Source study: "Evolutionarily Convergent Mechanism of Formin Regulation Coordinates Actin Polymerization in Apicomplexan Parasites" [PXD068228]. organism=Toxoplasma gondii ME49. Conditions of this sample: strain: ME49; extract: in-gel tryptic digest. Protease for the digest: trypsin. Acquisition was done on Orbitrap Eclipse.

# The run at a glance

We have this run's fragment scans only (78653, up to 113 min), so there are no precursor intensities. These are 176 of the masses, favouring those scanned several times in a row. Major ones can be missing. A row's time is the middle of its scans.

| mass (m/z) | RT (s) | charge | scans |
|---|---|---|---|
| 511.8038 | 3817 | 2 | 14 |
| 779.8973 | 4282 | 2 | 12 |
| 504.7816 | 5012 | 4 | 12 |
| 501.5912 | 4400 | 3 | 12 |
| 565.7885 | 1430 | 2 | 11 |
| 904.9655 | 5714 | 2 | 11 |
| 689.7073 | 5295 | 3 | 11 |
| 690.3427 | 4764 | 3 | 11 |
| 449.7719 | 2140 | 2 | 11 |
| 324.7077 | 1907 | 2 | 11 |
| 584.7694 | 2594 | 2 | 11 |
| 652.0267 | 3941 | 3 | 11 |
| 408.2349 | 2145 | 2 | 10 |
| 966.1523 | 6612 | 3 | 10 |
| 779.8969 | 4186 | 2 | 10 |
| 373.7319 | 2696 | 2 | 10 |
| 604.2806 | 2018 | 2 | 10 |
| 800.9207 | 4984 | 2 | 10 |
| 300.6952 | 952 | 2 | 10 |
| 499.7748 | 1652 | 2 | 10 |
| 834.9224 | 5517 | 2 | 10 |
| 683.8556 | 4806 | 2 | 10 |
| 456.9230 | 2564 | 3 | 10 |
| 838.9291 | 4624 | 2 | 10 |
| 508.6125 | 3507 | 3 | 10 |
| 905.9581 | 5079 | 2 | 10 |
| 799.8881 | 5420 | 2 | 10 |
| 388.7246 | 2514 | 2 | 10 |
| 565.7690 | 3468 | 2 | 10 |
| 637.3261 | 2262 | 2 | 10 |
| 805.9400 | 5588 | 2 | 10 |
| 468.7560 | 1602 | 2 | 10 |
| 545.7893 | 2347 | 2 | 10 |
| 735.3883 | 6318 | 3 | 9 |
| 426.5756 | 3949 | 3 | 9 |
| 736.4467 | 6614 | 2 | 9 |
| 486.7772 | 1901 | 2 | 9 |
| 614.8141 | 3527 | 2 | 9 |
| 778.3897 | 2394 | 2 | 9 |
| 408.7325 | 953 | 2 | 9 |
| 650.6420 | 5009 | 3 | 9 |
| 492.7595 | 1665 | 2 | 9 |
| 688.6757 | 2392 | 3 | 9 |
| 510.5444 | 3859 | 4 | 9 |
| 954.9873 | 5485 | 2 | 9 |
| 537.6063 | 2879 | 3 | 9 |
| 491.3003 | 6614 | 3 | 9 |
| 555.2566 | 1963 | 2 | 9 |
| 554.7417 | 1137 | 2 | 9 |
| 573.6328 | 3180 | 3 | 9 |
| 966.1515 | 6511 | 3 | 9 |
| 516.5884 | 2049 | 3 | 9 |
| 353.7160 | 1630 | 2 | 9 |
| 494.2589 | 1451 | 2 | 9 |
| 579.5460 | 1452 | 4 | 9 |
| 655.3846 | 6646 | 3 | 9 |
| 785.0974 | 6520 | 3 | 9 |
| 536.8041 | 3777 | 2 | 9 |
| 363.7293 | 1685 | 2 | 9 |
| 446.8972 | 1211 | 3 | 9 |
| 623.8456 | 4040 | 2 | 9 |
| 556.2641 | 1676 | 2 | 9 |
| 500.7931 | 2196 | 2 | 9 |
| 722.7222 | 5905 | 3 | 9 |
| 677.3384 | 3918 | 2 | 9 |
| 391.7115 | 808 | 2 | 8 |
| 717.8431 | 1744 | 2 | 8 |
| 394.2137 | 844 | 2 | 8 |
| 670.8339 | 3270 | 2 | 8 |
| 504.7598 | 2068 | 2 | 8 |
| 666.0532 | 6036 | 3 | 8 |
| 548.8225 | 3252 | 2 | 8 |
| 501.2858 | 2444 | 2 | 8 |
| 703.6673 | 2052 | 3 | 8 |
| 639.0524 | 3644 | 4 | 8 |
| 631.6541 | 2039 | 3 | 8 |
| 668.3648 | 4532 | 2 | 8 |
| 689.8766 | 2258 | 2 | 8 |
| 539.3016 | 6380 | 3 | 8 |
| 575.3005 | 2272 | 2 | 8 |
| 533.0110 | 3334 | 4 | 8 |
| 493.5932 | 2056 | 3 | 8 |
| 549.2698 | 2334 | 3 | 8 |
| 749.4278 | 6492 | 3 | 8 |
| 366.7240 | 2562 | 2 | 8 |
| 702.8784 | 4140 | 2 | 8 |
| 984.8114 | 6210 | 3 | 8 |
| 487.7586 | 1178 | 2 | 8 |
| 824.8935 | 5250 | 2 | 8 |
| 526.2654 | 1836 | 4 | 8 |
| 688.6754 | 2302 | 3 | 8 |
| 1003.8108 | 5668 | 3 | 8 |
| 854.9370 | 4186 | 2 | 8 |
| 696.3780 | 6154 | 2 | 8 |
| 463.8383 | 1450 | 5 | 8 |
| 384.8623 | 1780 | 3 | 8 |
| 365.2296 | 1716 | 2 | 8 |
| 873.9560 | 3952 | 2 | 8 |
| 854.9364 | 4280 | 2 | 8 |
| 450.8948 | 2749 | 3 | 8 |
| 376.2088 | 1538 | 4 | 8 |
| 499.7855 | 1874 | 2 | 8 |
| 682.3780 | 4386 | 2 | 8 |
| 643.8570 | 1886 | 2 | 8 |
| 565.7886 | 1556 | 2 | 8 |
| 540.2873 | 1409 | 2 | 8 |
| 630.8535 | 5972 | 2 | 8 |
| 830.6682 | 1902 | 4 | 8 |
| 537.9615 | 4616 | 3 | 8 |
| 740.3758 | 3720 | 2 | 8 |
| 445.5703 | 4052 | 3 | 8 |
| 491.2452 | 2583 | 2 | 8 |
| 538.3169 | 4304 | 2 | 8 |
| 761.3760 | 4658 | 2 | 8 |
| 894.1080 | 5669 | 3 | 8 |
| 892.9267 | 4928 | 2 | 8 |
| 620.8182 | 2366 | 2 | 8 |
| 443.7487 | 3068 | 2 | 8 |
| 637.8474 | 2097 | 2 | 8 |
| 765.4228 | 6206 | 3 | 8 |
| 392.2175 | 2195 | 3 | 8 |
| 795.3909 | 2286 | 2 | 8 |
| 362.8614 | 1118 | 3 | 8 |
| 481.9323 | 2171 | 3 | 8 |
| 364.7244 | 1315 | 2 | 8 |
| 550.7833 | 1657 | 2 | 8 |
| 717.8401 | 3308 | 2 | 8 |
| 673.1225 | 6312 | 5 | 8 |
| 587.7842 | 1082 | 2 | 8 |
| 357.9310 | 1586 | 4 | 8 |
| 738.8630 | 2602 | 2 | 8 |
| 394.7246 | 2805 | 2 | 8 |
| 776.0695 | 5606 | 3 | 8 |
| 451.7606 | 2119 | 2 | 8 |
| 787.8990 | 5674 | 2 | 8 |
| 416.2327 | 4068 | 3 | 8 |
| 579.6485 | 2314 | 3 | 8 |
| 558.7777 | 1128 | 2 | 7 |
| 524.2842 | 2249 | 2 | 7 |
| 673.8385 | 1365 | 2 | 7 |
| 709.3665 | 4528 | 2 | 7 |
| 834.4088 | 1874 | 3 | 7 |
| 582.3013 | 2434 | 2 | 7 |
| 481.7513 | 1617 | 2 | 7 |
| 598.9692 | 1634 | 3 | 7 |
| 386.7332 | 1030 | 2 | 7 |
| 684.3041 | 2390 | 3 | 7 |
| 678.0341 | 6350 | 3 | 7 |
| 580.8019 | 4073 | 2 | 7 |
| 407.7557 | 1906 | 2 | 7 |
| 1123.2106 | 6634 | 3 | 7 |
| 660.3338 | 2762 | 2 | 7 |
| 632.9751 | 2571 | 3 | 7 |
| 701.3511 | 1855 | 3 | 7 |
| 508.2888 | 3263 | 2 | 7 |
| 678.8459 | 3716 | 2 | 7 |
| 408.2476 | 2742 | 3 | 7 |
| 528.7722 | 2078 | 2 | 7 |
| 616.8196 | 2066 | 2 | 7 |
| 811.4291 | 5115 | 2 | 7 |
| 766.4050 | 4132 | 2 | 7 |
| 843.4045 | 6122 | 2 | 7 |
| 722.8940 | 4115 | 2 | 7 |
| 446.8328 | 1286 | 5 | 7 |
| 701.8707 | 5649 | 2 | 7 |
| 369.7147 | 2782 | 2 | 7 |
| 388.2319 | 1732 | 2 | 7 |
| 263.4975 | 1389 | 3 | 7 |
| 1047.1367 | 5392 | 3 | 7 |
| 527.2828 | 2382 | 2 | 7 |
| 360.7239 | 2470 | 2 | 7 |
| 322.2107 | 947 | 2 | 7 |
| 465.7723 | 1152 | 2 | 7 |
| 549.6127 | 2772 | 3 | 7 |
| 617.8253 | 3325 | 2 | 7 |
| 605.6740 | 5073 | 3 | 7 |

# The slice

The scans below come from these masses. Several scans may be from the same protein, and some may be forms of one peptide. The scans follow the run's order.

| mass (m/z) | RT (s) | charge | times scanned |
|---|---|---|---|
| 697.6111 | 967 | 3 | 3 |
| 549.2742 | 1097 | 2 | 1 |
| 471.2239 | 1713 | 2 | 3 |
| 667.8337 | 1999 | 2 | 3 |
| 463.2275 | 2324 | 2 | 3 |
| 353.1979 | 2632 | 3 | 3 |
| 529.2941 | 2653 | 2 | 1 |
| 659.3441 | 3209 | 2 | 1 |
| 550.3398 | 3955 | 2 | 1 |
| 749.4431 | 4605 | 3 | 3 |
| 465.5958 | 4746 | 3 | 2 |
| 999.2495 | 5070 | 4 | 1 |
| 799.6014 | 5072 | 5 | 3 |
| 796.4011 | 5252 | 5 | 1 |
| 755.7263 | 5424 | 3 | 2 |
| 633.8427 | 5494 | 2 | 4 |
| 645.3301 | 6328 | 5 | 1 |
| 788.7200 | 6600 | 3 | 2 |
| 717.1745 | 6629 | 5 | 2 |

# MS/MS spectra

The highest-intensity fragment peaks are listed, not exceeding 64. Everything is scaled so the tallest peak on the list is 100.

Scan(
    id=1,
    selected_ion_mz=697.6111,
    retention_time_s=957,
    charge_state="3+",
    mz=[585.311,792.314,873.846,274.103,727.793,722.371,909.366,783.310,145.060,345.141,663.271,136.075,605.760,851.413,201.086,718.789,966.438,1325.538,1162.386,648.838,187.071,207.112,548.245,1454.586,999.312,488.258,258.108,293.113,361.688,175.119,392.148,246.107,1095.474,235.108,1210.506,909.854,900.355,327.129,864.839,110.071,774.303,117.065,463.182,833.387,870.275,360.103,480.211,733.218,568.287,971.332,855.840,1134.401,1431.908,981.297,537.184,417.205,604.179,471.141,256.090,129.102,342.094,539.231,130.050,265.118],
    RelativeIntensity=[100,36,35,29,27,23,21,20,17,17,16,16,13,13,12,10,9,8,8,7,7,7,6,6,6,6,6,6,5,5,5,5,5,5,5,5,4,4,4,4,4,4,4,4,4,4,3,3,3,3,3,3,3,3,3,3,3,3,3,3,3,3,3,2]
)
Best candidate: SGEAYEEDDEDEHPGQQR (confidence 99%)
What each peak is:
  175.119 y1
  488.258 y4
  585.311 y5
  722.371 y6
  361.688 y6^2
  851.413 y7
  966.438 y8
  1095.474 y9
  548.245 y9^2
  1210.506 y10
  605.760 y10^2
  1325.538 y11
  663.271 y11^2
  1454.586 y12
  727.793 y12^2
  792.314 y13^2
  873.846 y14^2
  909.366 y15^2
  145.060 b2
  274.103 b3
  345.141 b4
  568.287 y5-17
  417.205 y7-18^2
  718.789 y12-18^2
  783.310 y13-18^2
  864.839 y14-18^2
  900.355 y15-18^2
  256.090 b3-18
  327.129 b4-18
  117.065 a2
  246.107 a3
  187.071 int. GE
  201.086 int. EA
  207.112 int. AY-28
  235.108 int. AY
  258.108 int. GEA
  265.118 int. YE-28
  293.113 int. YE
  342.094 int. EDD-18
  360.103 int. EDD
  537.184 int. YEED
  110.071 Imm-H
  136.075 Imm-Y

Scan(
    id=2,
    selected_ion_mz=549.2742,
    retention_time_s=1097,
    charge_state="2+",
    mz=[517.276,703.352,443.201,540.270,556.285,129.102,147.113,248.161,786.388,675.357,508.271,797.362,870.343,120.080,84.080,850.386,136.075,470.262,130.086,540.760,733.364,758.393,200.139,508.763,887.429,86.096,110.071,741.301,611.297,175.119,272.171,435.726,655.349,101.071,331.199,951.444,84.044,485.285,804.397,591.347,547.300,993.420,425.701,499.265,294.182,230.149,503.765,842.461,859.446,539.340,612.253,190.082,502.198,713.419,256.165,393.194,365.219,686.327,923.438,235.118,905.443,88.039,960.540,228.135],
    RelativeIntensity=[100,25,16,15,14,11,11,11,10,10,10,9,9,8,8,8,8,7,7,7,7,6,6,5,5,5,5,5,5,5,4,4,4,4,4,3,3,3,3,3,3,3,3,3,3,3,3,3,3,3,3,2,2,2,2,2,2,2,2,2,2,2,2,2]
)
Best candidate: RGNDLFM(ox)TK (confidence 99%)
What each peak is:
  147.113 y1
  248.161 y2
  655.349 y5
  443.201 b4
  556.285 b5
  703.352 b6
  850.386 b7
  425.701 b7^2
  951.444 b8
  129.102 y1-18
  130.086 y1-17
  230.149 y2-18
  331.199 y3-64
  591.347 y5-64
  923.438 y8-18
  686.327 b6-17
  786.388 b7-64
  675.357 a6
  517.276 precursor-64^2
  540.270 precursor-18^2
  540.760 precursor-17^2
  84.080 Imm-K-17
  86.096 Imm-L/I
  88.039 Imm-D
  120.080 Imm-F

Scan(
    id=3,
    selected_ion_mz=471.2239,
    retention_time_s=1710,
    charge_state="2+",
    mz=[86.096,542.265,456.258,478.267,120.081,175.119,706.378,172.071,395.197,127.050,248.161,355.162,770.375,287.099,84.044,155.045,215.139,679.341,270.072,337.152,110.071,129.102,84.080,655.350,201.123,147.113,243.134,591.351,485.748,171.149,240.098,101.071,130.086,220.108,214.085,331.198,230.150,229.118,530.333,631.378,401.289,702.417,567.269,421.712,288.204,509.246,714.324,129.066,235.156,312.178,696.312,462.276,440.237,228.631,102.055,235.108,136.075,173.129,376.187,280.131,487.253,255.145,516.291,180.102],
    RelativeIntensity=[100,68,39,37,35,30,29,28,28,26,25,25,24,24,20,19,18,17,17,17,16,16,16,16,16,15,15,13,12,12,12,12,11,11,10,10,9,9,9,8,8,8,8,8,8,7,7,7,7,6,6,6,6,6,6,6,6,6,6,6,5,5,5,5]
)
Relative to scan 2, this peptide measures about 156.10 Da lighter. Recurring here: that scan's y1, y2 and y5. Moved by the same mass: that scan's b4 to 287.099 (b3 here).
Best candidate: GNDLFM(ox)TK (confidence 99%)
What each peak is:
  147.113 y1
  248.161 y2
  395.197 y3
  542.265 y4
  655.350 y5
  770.375 y6
  172.071 b2
  287.099 b3
  129.102 y1-18
  130.086 y1-17
  230.150 y2-18
  331.198 y3-64
  478.267 y4-64
  591.351 y5-64
  706.378 y6-64
  155.045 b2-17
  270.072 b3-17
  201.123 int. DL-28
  229.118 int. DL
  376.187 int. DLF
  509.246 int. LFM(ox)T
  84.080 Imm-K-17
  86.096 Imm-L/I
  120.081 Imm-F

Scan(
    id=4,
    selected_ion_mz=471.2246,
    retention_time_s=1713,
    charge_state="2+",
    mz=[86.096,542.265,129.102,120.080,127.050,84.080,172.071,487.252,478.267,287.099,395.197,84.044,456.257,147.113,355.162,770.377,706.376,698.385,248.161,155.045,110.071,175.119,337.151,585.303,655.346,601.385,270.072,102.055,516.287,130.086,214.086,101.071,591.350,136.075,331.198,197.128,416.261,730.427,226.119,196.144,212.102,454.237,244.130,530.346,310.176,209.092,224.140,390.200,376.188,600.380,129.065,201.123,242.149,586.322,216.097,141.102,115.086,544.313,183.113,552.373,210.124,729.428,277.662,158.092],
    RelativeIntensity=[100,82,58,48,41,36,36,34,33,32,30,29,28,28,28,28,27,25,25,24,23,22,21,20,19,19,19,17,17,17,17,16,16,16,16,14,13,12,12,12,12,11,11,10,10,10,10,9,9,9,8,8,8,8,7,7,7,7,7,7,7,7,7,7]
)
The same precursor as scan 3 and at about the same time. Recurring here: that scan's b2, b3, y1, y2, y3, y4, y5 and y6.
Best candidate: GNDLFM(ox)TK (confidence 99%)
What each peak is:
  147.113 y1
  248.161 y2
  395.197 y3
  542.265 y4
  655.346 y5
  770.377 y6
  172.071 b2
  287.099 b3
  129.102 y1-18
  130.086 y1-17
  331.198 y3-64
  478.267 y4-64
  591.350 y5-64
  706.376 y6-64
  155.045 b2-17
  270.072 b3-17
  376.188 int. DLF
  84.080 Imm-K-17
  86.096 Imm-L/I
  120.080 Imm-F

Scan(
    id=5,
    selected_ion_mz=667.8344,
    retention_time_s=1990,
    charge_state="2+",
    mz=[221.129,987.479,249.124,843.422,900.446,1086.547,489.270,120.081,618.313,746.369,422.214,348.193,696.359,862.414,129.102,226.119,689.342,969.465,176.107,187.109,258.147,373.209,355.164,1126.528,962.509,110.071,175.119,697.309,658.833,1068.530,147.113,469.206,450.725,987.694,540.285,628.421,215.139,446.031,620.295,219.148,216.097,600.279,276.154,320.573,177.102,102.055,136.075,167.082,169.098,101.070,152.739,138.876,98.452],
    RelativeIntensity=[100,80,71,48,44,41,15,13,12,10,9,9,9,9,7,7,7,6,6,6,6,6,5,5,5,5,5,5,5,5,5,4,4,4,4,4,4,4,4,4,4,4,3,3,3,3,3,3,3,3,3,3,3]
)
Best candidate: TFVSGPGAEGGVEK (confidence 99%)
What each peak is:
  147.113 y1
  276.154 y2
  489.270 y5
  618.313 y6
  689.342 y7
  746.369 y8
  843.422 y9
  422.214 y9^2
  900.446 y10
  450.725 y10^2
  987.479 y11
  1086.547 y12
  249.124 b2
  348.193 b3
  129.102 y1-18
  258.147 y2-18
  969.465 y11-18
  1068.530 y12-18
  221.129 a2
  658.833 precursor-18^2
  169.098 int. VS-18
  187.109 int. VS
  226.119 int. PGA
  355.164 int. PGAE
  469.206 int. PGAEGG
  102.055 Imm-E
  120.081 Imm-F

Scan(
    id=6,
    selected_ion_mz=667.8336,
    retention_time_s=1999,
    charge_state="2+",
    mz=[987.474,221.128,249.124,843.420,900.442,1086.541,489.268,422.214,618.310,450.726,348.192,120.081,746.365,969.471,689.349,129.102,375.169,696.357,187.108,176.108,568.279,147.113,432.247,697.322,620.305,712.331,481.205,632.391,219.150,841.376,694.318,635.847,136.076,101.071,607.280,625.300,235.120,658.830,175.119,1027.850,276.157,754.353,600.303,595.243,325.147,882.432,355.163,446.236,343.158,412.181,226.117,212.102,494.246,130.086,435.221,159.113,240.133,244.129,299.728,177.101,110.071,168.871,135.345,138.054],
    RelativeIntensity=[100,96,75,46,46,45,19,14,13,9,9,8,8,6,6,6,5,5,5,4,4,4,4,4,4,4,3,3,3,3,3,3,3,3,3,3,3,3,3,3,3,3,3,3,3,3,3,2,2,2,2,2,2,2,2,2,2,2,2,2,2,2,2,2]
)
Same precursor as scan 5 and at about the same time. Recurring here: that scan's y7, y8, y9, y9^2, y10, y10^2, y11 and y12.
Best candidate: TFVSGPGAEGGVEK (confidence 99%)
What each peak is:
  147.113 y1
  276.157 y2
  432.247 y4
  489.268 y5
  618.310 y6
  689.349 y7
  746.365 y8
  843.420 y9
  422.214 y9^2
  900.442 y10
  450.726 y10^2
  987.474 y11
  494.246 y11^2
  1086.541 y12
  249.124 b2
  348.192 b3
  435.221 b4
  129.102 y1-18
  130.086 y1-17
  600.303 y6-18
  882.432 y10-18
  969.471 y11-18
  221.128 a2
  658.830 precursor-18^2
  159.113 int. VS-28
  187.108 int. VS
  212.102 int. GPG
  226.117 int. PGA
  244.129 int. VSG
  355.163 int. PGAE
  412.181 int. PGAEG
  120.081 Imm-F

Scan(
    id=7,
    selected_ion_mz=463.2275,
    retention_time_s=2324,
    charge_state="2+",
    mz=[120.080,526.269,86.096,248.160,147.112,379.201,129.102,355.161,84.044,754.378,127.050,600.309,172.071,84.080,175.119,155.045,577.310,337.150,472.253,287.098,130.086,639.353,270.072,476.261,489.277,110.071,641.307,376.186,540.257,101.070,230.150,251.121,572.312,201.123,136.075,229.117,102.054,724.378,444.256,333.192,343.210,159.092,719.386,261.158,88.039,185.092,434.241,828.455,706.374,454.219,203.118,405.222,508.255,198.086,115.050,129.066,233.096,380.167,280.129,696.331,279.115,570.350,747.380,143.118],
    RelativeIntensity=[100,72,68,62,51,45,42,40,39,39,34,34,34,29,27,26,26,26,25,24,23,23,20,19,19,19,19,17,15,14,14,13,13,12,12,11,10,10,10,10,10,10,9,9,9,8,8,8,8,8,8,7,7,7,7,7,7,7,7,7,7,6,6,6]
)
Against scan 3, the neutral mass is about 15.99 Da lighter. Recurring here: that scan's b2, b3, y1 and y2. Moved by the same mass: that scan's y3 to 379.201, y4 to 526.269, y5 to 639.353, y6 to 754.378.
Best candidate: GNDLFMTK (confidence 99%)
What each peak is:
  147.112 y1
  248.160 y2
  379.201 y3
  526.269 y4
  639.353 y5
  754.378 y6
  172.071 b2
  287.098 b3
  129.102 y1-18
  130.086 y1-17
  230.150 y2-18
  508.255 y4-18
  155.045 b2-17
  270.072 b3-17
  454.219 precursor-18^2
  201.123 int. DL-28
  229.117 int. DL
  233.096 int. MT
  251.121 int. FM-28
  261.158 int. LF
  279.115 int. FM
  376.186 int. DLF
  84.080 Imm-K-17
  86.096 Imm-L/I
  88.039 Imm-D
  120.080 Imm-F

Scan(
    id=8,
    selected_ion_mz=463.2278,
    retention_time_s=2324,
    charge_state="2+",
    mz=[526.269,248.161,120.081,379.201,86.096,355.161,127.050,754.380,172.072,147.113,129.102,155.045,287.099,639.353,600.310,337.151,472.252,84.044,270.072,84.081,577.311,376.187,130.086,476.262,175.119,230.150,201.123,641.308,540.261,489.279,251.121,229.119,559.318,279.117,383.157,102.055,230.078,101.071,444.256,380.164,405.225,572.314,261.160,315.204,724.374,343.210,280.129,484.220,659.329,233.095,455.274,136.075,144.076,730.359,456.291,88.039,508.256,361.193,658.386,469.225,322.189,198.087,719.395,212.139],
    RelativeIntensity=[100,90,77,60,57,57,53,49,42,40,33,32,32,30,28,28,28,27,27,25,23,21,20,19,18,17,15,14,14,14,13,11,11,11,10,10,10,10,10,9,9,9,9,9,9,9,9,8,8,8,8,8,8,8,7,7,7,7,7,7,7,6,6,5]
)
The same precursor as scan 7 and at about the same time. Recurring here: that scan's b2, b3, y1, y2, y3, y4, y5 and y6.
Best candidate: GNDLFMTK (confidence 99%)
What each peak is:
  147.113 y1
  248.161 y2
  379.201 y3
  526.269 y4
  639.353 y5
  754.380 y6
  172.072 b2
  287.099 b3
  129.102 y1-18
  130.086 y1-17
  230.150 y2-18
  361.193 y3-18
  508.256 y4-18
  155.045 b2-17
  270.072 b3-17
  383.157 b4-17
  144.076 a2
  201.123 int. DL-28
  229.119 int. DL
  230.078 int. ND
  233.095 int. MT
  251.121 int. FM-28
  261.160 int. LF
  279.117 int. FM
  376.187 int. DLF
  380.164 int. FMT
  84.081 Imm-K-17
  86.096 Imm-L/I
  88.039 Imm-D
  120.081 Imm-F

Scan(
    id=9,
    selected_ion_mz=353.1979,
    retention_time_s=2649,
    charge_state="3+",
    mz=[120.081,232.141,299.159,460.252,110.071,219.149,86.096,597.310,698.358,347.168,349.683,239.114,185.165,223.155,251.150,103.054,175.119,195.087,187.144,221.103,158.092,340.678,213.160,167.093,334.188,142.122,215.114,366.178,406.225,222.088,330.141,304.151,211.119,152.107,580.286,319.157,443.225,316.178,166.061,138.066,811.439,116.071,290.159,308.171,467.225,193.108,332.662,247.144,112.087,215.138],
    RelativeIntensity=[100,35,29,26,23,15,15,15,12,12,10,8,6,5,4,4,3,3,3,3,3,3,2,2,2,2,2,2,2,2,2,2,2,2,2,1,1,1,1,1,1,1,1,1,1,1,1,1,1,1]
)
Best candidate: FVLTHLDGR (confidence 99%)
What each peak is:
  175.119 y1
  232.141 y2
  347.168 y3
  460.252 y4
  597.310 y5
  299.159 y5^2
  698.358 y6
  349.683 y6^2
  811.439 y7
  406.225 y7^2
  247.144 b2
  158.092 y1-17
  215.114 y2-17
  330.141 y3-17
  443.225 y4-17
  580.286 y5-17
  340.678 y6-18^2
  219.149 a2
  185.165 int. VL-28
  187.144 int. LT-28
  211.119 int. TH-28
  213.160 int. VL
  215.138 int. LT
  221.103 int. TH-18
  223.155 int. HL-28
  239.114 int. TH
  251.150 int. HL
  366.178 int. HLD
  467.225 int. THLD
  86.096 Imm-L/I
  110.071 Imm-H
  112.087 Imm-R-17
  120.081 Imm-F

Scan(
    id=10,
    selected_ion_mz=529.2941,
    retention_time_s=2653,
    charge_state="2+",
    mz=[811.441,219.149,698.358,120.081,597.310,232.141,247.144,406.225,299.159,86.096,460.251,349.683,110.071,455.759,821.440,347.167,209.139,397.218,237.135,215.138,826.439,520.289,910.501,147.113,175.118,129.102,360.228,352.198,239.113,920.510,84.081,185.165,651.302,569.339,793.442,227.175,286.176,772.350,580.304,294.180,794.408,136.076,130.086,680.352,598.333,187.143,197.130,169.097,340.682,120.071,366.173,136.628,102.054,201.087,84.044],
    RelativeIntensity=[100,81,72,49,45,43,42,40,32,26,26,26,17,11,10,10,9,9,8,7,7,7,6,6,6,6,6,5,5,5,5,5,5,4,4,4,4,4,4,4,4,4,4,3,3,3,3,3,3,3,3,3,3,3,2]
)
Same neutral mass as scan 9, in a different charge state and at about the same time. The peaks in common include scan 9's y3, y4, y5, y5^2, y6, y6^2, y7 and y7^2.
Best candidate: FVLTHLDGR (confidence 99%)
What each peak is:
  175.118 y1
  232.141 y2
  347.167 y3
  460.251 y4
  597.310 y5
  299.159 y5^2
  698.358 y6
  349.683 y6^2
  811.441 y7
  406.225 y7^2
  910.501 y8
  455.759 y8^2
  247.144 b2
  360.228 b3
  598.333 b5
  826.439 b7
  680.352 y6-18
  794.408 y7-17
  397.218 y7-18^2
  219.149 a2
  520.289 precursor-18^2
  187.143 int. LT-28
  197.130 int. LT-18
  215.138 int. LT
  239.113 int. TH
  352.198 int. LTH
  86.096 Imm-L/I
  110.071 Imm-H
  120.081 Imm-F

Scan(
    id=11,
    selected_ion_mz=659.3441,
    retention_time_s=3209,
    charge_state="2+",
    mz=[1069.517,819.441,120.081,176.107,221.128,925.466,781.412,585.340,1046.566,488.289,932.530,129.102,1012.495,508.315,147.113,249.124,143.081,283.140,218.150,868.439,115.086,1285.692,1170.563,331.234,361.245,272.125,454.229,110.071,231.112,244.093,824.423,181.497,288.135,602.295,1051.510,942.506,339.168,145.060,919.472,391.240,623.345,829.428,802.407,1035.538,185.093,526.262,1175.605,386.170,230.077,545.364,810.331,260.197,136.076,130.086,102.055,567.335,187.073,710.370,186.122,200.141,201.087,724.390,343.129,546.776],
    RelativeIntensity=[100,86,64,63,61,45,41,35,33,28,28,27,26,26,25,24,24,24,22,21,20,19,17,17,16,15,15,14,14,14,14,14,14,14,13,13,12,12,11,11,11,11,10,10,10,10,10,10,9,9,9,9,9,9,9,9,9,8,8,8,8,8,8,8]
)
Best candidate: AAENIC(cam)NTLLAK (confidence 99%)
What each peak is:
  147.113 y1
  218.150 y2
  331.234 y3
  545.364 y5
  819.441 y7
  932.530 y8
  1046.566 y9
  1175.605 y10
  143.081 b2
  272.125 b3
  386.170 b4
  129.102 y1-18
  130.086 y1-17
  200.141 y2-18
  802.407 y7-17
  115.086 a2
  102.055 Imm-E

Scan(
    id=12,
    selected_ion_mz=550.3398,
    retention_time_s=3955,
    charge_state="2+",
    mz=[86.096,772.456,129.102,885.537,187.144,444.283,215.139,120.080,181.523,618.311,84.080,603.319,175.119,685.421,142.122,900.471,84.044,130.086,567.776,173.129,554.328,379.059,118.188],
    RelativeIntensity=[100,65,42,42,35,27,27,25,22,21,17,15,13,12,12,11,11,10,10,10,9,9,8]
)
Best candidate: LTISIQPSIK (confidence 90%)
What each peak is:
  444.283 y4
  685.421 y6
  772.456 y7
  885.537 y8
  215.139 b2
  129.102 y1-18
  130.086 y1-17
  554.328 y5-18
  187.144 a2
  84.044 Imm-Q-17
  84.080 Imm-K-17
  86.096 Imm-L/I

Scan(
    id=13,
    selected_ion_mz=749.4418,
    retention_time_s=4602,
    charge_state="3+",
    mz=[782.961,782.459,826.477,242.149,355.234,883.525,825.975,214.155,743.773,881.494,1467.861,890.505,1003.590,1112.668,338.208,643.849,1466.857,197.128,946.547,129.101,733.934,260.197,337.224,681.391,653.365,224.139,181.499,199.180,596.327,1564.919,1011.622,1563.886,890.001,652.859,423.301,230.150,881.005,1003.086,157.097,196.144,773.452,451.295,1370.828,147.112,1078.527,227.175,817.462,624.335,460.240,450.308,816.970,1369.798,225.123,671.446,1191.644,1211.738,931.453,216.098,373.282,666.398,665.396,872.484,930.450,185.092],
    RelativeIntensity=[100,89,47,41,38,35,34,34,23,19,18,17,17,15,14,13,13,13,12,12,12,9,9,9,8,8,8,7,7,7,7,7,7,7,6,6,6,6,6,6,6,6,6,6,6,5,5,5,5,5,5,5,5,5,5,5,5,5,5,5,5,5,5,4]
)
Best candidate: QLLIQSPPGTVTKPDAVQIIK (confidence 99%)
What each peak is:
  147.112 y1
  260.197 y2
  373.282 y3
  671.446 y6
  883.525 y8
  1011.622 y9
  1112.668 y10
  1211.738 y11
  1369.798 y13
  1466.857 y14
  733.934 y14^2
  782.459 y15^2
  825.975 y16^2
  890.001 y17^2
  946.547 y18^2
  1003.086 y19^2
  242.149 b2
  355.234 b3
  129.101 y1-18
  773.452 y15-18^2
  816.970 y16-18^2
  817.462 y16-17^2
  881.005 y17-18^2
  881.494 y17-17^2
  224.139 b2-18
  225.123 b2-17
  337.224 b3-18
  338.208 b3-17
  450.308 b4-18
  451.295 b4-17
  665.396 b6-18
  214.155 a2
  743.773 precursor-17^3
  157.097 int. SP-28
  185.092 int. SP
  199.180 int. LL-28
  216.098 int. QS
  227.175 int. LL
  230.150 int. TK
  624.335 int. PDAVQI
  782.961 y15^2 M+1
  826.477 y16^2 M+1
  1467.861 y14 M+1

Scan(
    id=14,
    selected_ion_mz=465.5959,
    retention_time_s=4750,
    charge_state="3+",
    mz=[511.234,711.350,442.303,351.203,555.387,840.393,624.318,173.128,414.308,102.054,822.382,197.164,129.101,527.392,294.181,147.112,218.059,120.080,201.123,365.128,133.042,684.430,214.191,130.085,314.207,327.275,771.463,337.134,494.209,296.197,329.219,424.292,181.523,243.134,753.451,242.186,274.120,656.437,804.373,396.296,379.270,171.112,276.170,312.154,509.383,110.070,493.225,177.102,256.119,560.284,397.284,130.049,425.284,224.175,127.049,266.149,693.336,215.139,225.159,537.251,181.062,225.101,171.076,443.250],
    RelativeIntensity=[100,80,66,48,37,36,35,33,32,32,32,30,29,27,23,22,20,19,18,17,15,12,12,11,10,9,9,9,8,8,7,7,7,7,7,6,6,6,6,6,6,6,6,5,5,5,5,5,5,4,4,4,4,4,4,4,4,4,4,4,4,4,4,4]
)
Best candidate: KISLLESLC(cam)GFK (confidence 99%)
What each peak is:
  147.112 y1
  294.181 y2
  351.203 y3
  511.234 y4
  256.119 y4^2
  624.318 y5
  711.350 y6
  840.393 y7
  242.186 b2
  329.219 b3
  442.303 b4
  555.387 b5
  684.430 b6
  771.463 b7
  129.101 y1-18
  130.085 y1-17
  276.170 y2-18
  493.225 y4-18
  494.209 y4-17
  693.336 y6-18
  822.382 y7-18
  224.175 b2-18
  225.159 b2-17
  424.292 b4-18
  753.451 b7-18
  214.191 a2
  414.308 a4
  527.392 a5
  656.437 a6
  173.128 int. IS-28
  201.123 int. IS
  215.139 int. LE-28
  218.059 int. C(cam)G
  243.134 int. LE
  274.120 int. LC(cam)
  296.197 int. ISL-18
  314.207 int. ISL
  365.128 int. C(cam)GF
  443.250 int. SLLE
  102.054 Imm-E
  120.080 Imm-F
  133.042 Imm-C(cam)

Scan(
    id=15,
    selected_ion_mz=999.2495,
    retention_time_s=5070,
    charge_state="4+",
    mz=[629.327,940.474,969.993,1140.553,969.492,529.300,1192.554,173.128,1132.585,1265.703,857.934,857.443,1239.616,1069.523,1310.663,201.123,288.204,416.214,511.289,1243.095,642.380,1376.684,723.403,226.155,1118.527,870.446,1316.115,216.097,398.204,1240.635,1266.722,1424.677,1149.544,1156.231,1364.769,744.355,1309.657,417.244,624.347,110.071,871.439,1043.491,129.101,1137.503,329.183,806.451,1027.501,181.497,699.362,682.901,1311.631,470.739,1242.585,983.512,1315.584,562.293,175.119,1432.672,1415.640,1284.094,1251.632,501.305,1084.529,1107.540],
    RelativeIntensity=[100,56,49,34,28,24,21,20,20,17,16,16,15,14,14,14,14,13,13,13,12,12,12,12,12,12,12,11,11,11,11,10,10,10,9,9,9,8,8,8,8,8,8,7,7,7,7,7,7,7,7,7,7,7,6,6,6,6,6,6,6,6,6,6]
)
Best candidate: SLSQILPKPTEAVM(ox)VSEDDPHVEVHVAEPVDPDELR (confidence 98%)
What each peak is:
  175.119 y1
  288.204 y2
  417.244 y3
  629.327 y5
  744.355 y6
  940.474 y8
  470.739 y8^2
  1069.523 y9
  1140.553 y10
  1239.616 y11
  1376.684 y12
  969.492 y17^2
  1084.529 y19^2
  1192.554 y21^2
  1315.584 y23^2
  201.123 b2
  416.214 b4
  529.300 b5
  642.380 b6
  1265.703 b12
  1364.769 b13
  682.901 b13^2
  1309.657 b24^2
  398.204 b4-18
  511.289 b5-18
  624.347 b12-18^2
  173.128 a2
  501.305 a5
  216.097 int. SQ
  226.155 int. PK
  329.183 int. LSQ
  699.362 int. PHVEVH
  110.071 Imm-H
  969.993 y17^2 M+1

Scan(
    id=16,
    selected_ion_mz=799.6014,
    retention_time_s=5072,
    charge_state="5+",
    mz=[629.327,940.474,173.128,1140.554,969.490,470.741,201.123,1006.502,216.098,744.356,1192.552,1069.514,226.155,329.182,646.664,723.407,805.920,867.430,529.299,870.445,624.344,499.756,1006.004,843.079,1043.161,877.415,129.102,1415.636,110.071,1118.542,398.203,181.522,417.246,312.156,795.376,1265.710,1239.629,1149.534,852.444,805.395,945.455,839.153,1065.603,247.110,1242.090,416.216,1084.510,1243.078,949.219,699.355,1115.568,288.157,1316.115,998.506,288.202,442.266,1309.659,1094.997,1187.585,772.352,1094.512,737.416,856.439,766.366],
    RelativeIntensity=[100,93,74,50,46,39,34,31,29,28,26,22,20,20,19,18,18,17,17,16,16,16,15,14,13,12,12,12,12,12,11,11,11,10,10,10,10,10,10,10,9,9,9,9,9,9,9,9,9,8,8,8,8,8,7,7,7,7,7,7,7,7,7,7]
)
Same neutral mass as scan 15, in a different charge state and at about the same time. The peaks in common include scan 15's y8, y8^2, y9, y10, y11, y17^2, y19^2 and y21^2.
Best candidate: SLSQILPKPTEAVM(ox)VSEDDPHVEVHVAEPVDPDELR (confidence 99%)
What each peak is:
  288.202 y2
  417.246 y3
  629.327 y5
  744.356 y6
  940.474 y8
  470.741 y8^2
  1069.514 y9
  1140.554 y10
  1239.629 y11
  852.444 y15^2
  969.490 y17^2
  646.664 y17^3
  1084.510 y19^2
  766.366 y20^3
  1192.552 y21^2
  795.376 y21^3
  1242.090 y22^2
  877.415 y23^3
  1043.161 y28^3
  201.123 b2
  288.157 b3
  416.216 b4
  529.299 b5
  1265.710 b12
  1309.659 b24^2
  398.203 b4-18
  173.128 a2
  216.098 int. SQ
  226.155 int. PK
  247.110 int. VM(ox)
  312.156 int. PVD
  329.182 int. LSQ
  442.266 int. LSQI
  699.355 int. PHVEVH
  110.071 Imm-H

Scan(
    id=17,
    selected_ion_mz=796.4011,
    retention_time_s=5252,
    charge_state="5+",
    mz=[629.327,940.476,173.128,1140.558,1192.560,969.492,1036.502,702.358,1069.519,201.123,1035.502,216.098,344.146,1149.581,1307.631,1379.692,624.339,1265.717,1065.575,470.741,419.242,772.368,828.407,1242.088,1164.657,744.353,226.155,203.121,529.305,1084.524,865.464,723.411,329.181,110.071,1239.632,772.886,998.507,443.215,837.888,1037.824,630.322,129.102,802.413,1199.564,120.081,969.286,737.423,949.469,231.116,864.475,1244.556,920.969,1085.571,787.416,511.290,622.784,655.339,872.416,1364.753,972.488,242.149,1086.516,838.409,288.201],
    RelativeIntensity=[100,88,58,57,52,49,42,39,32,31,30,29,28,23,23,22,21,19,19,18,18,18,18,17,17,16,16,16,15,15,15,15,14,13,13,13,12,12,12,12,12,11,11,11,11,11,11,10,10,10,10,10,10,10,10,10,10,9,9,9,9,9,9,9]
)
Against scan 15, the neutral mass is about 16.00 Da lighter. Recurring here: scan 15's y8, y8^2, y9, y10, y11, y17^2, y19^2 and y21^2.
Best candidate: SLSQILPKPTEAVMVSEDDPHVEVHVAEPVDPDELR (confidence 98%)
What each peak is:
  288.201 y2
  629.327 y5
  744.353 y6
  940.476 y8
  470.741 y8^2
  1069.519 y9
  1140.558 y10
  1239.632 y11
  920.969 y16^2
  969.492 y17^2
  1084.524 y19^2
  1192.560 y21^2
  1242.088 y22^2
  828.407 y22^3
  1307.631 y23^2
  1037.824 y28^3
  201.123 b2
  529.305 b5
  1265.717 b12
  1149.581 b32^3
  511.290 b5-18
  173.128 a2
  203.121 int. VM-28
  216.098 int. SQ
  226.155 int. PK
  231.116 int. VM
  242.149 int. QI
  329.181 int. LSQ
  624.339 int. PKPTEA
  110.071 Imm-H

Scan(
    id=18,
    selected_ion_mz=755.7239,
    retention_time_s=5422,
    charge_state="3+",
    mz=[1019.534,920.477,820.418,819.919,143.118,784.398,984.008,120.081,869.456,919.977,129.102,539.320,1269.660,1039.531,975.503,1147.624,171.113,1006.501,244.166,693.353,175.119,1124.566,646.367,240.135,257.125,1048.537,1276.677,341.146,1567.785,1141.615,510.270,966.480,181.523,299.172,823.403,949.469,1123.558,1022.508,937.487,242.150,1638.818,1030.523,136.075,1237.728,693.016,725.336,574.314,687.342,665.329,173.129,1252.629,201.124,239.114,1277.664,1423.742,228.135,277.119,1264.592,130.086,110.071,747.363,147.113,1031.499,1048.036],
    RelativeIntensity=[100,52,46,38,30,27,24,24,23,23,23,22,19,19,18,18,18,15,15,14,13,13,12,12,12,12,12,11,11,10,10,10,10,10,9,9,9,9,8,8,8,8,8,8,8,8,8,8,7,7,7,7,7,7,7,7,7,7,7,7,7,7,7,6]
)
Best candidate: AVQQTVAGSFEKPFEAWITR (confidence 99%)
What each peak is:
  175.119 y1
  646.367 y5
  1019.534 y8
  510.270 y8^2
  1147.624 y9
  574.314 y9^2
  1276.677 y10
  1423.742 y11
  1567.785 y13
  784.398 y13^2
  1638.818 y14
  819.919 y14^2
  869.456 y15^2
  919.977 y16^2
  984.008 y17^2
  1048.036 y18^2
  171.113 b2
  299.172 b3
  975.503 y17-17^2
  1039.531 y18-17^2
  143.118 a2
  173.129 int. TV-28
  201.124 int. TV
  228.135 int. VQ
  257.125 int. QQ
  277.119 int. FE
  120.081 Imm-F
  820.418 y14^2 M+1
  1048.537 y18^2 M+1

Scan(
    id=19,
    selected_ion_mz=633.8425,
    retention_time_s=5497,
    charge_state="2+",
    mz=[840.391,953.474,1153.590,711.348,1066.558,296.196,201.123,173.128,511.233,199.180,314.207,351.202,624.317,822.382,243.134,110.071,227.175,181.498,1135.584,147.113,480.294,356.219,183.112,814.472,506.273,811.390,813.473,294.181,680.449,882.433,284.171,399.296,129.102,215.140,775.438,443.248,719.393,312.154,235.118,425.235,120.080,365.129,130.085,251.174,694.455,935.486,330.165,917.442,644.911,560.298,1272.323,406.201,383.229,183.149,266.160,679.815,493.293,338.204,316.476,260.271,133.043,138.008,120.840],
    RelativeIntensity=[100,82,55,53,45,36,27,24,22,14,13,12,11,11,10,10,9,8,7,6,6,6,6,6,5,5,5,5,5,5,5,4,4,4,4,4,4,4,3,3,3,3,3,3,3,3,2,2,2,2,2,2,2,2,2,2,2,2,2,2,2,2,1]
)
Against scan 14, this peptide measures about 128.10 Da lighter. The peaks in common include that scan's y1, y2, y3, y4, y5, y6 and y7. Moved by the same mass: that scan's b3 to 201.123 (b2 here), b4 to 314.207 (b3 here).
Best candidate: ISLLESLC(cam)GFK (confidence 99%)
What each peak is:
  147.113 y1
  294.181 y2
  351.202 y3
  511.233 y4
  624.317 y5
  711.348 y6
  840.391 y7
  953.474 y8
  1066.558 y9
  1153.590 y10
  201.123 b2
  314.207 b3
  129.102 y1-18
  130.085 y1-17
  822.382 y7-18
  1135.584 y10-18
  183.112 b2-18
  296.196 b3-18
  173.128 a2
  199.180 int. LL-28
  215.140 int. LE-28
  227.175 int. LL
  243.134 int. LE
  312.154 int. LES-18
  330.165 int. LES
  338.204 int. LLE-18
  356.219 int. LLE
  365.129 int. C(cam)GF
  443.248 int. SLLE
  120.080 Imm-F
  133.043 Imm-C(cam)
Probably co-isolated: TPLAQANDAVLELIMHPHVPVHK [z=4] - y2 284.171, b4 383.229, y4 480.294, b8 811.390, y7 813.473, b9 882.433

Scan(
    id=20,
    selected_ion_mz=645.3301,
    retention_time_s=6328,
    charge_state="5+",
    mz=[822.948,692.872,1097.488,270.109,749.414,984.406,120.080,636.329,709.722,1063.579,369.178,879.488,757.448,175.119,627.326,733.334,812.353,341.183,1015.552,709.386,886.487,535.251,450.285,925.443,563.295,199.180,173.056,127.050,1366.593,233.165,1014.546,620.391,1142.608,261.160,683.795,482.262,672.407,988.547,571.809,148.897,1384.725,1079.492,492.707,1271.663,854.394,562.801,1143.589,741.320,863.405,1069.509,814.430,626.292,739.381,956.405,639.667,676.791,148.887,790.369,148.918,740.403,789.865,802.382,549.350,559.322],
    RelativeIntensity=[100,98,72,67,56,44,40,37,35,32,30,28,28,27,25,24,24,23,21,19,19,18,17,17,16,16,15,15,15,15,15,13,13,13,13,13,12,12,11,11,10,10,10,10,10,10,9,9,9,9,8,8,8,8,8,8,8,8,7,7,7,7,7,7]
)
Best candidate: GDADERPNEIPGDVIFILEQQEHAVFKR (confidence 99%)
What each peak is:
  175.119 y1
  450.285 y3
  549.350 y4
  620.391 y5
  757.448 y6
  886.487 y7
  1014.546 y8
  1142.608 y9
  571.809 y9^2
  1271.663 y10
  636.329 y10^2
  1384.725 y11
  692.872 y11^2
  749.414 y12^2
  822.948 y13^2
  879.488 y14^2
  1063.579 y18^2
  709.386 y18^3
  173.056 b2
  741.320 b7
  984.406 b9
  492.707 b9^2
  1097.488 b10
  626.292 b12^2
  1366.593 b13
  683.795 b13^2
  733.334 b14^2
  789.865 b15^2
  863.405 b16^2
  562.801 y9-18^2
  563.295 y9-17^2
  627.326 y10-18^2
  740.403 y12-18^2
  814.430 y13-17^2
  1079.492 b10-18
  854.394 b16-18^2
  956.405 a9
  233.165 int. IF-28
  261.160 int. IF
  270.109 int. PGD
  369.178 int. PGDV
  482.262 int. PGDVI
  120.080 Imm-F
  709.722 y18^3 M+1
  790.369 b15^2 M+1

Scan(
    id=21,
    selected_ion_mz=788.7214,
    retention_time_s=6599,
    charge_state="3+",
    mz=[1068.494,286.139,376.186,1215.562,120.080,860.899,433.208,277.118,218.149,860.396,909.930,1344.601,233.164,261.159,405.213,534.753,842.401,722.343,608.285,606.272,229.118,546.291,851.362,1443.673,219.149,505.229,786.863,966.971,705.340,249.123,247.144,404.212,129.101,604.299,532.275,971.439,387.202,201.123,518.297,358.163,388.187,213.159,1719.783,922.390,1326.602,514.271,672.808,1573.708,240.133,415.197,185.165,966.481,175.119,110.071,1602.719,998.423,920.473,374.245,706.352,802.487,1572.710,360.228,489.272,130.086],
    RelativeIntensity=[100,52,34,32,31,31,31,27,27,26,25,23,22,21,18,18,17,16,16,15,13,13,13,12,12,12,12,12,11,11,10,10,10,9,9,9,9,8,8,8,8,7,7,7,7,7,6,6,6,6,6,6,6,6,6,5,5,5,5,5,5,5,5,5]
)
Best candidate: GDLFIVFEVEFPEHVSDADAK (confidence 99%)
What each peak is:
  218.149 y2
  404.212 y4
  606.272 y6
  705.340 y7
  842.401 y8
  971.439 y9
  1068.494 y10
  534.753 y10^2
  1215.562 y11
  608.285 y11^2
  1344.601 y12
  672.808 y12^2
  1443.673 y13
  722.343 y13^2
  1572.710 y14
  786.863 y14^2
  1719.783 y15
  860.396 y15^2
  909.930 y16^2
  966.481 y17^2
  286.139 b3
  433.208 b4
  546.291 b5
  129.101 y1-18
  130.086 y1-17
  201.123 y2-17
  1326.602 y12-18
  415.197 b4-18
  405.213 a4
  518.297 a5
  185.165 int. IV-28
  213.159 int. IV
  219.149 int. VF-28
  229.118 int. DL
  233.164 int. LF-28
  247.144 int. VF
  249.123 int. FE-28
  261.159 int. LF
  277.118 int. FE
  358.163 int. EVE
  360.228 int. FIV
  374.245 int. LFI
  376.186 int. DLF
  489.272 int. DLFI
  505.229 int. FEVE
  110.071 Imm-H
  120.080 Imm-F
  860.899 y15^2 M+1
  1573.708 y14 M+1

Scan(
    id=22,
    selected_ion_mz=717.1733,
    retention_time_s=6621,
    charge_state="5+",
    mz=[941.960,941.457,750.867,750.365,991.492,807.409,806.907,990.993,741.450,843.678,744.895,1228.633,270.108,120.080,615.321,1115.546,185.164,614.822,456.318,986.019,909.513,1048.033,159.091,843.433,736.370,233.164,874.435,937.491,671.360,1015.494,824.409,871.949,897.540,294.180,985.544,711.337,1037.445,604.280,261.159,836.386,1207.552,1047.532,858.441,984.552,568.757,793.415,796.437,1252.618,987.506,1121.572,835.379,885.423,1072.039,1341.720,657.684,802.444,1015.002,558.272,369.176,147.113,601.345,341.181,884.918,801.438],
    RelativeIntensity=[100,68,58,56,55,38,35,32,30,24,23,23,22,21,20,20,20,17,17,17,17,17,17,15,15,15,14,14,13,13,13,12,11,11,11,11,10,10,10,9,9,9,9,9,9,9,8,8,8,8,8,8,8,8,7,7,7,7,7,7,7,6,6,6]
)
Best candidate: VIFRGDADERPNEIPGDVIFILEQQEHAVFK (confidence 90%)
What each peak is:
  147.113 y1
  294.180 y2
  601.345 y5
  858.441 y7
  1115.546 y9
  558.272 y9^2
  1228.633 y10
  614.822 y10^2
  1341.720 y11
  671.360 y11^2
  744.895 y12^2
  801.438 y13^2
  874.435 b8
  750.365 b13^2
  806.907 b14^2
  941.457 b17^2
  990.993 b18^2
  1047.532 b19^2
  185.164 a2
  270.108 int. PGD
  369.176 int. PGDV
  120.080 Imm-F
  615.321 y10^2 M+1
  750.867 b13^2 M+1
  807.409 b14^2 M+1
  941.960 b17^2 M+1
  991.492 b18^2 M+1
  1048.033 b19^2 M+1
Probably co-isolated: ELLHGFVLWASGVGEVPLVK [z=3] - y4 456.318, y7 741.450, b7 796.437, y9 897.540, b8 909.513

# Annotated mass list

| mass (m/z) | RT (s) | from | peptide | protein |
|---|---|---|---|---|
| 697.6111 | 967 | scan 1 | SGEAYEEDDEDEHPGQQR | DnaJ family chaperone, putative (A0A125YKU4) |
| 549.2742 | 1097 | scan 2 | RGNDLFM(ox)TK | DnaJ family chaperone, putative (A0A125YKU4) |
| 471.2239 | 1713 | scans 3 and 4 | GNDLFM(ox)TK | DnaJ family chaperone, putative (A0A125YKU4) |
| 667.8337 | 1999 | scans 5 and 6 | TFVSGPGAEGGVEK | Dynein light intermediate chain (S8ERU0) |
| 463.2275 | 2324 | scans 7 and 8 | GNDLFMTK | DnaJ family chaperone, putative (A0A125YKU4) |
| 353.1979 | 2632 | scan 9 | FVLTHLDGR | DnaJ family chaperone, putative (A0A125YKU4) |
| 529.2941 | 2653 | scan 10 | FVLTHLDGR | DnaJ family chaperone, putative (A0A125YKU4) |
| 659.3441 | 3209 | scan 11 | AAENIC(cam)NTLLAK | Dynein light intermediate chain (S8ERU0) |
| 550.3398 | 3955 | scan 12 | LTISIQPSIK | Dynein light intermediate chain (S8ERU0) |
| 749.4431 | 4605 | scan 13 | QLLIQSPPGTVTKPDAVQIIK | DnaJ family chaperone, putative (A0A125YKU4) |
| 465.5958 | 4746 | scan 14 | KISLLESLC(cam)GFK | DnaJ family chaperone, putative (A0A125YKU4) |
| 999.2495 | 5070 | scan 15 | SLSQILPKPTEAVM(ox)VSEDDPHVEVHVAEPVDPDELR | DnaJ family chaperone, putative (A0A125YKU4) |
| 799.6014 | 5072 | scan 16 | SLSQILPKPTEAVM(ox)VSEDDPHVEVHVAEPVDPDELR | DnaJ family chaperone, putative (A0A125YKU4) |
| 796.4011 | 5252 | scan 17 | SLSQILPKPTEAVMVSEDDPHVEVHVAEPVDPDELR | DnaJ family chaperone, putative (A0A125YKU4) |
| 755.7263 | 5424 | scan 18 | AVQQTVAGSFEKPFEAWITR | Dynein light intermediate chain (S8ERU0) |
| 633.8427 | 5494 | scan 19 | ISLLESLC(cam)GFK | DnaJ family chaperone, putative (A0A125YKU4) |
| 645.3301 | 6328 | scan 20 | GDADERPNEIPGDVIFILEQQEHAVFKR | DnaJ family chaperone, putative (A0A125YKU4) |
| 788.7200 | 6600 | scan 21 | GDLFIVFEVEFPEHVSDADAK | DnaJ family chaperone, putative (A0A125YKU4) |
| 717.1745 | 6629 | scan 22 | VIFRGDADERPNEIPGDVIFILEQQEHAVFK | DnaJ family chaperone, putative (A0A125YKU4) |

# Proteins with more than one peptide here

- Scans 1, 2, 3, 4, 7, 8, 9, 10, 13, 14, 15, 16, 17, 19, 20, 21 and 22: 11 peptides of DnaJ family chaperone, putative (TGME49_311240, A0A125YKU4). These scans cover residues 243-325, 339-395 and 403-420 of its 426 residues.
- Scans 5, 6, 11, 12 and 18: 4 peptides of Dynein light intermediate chain (TGME49_247600, S8ERU0). These scans cover residues 303-314, 488-507, 583-592 and 603-616 of its 697 residues.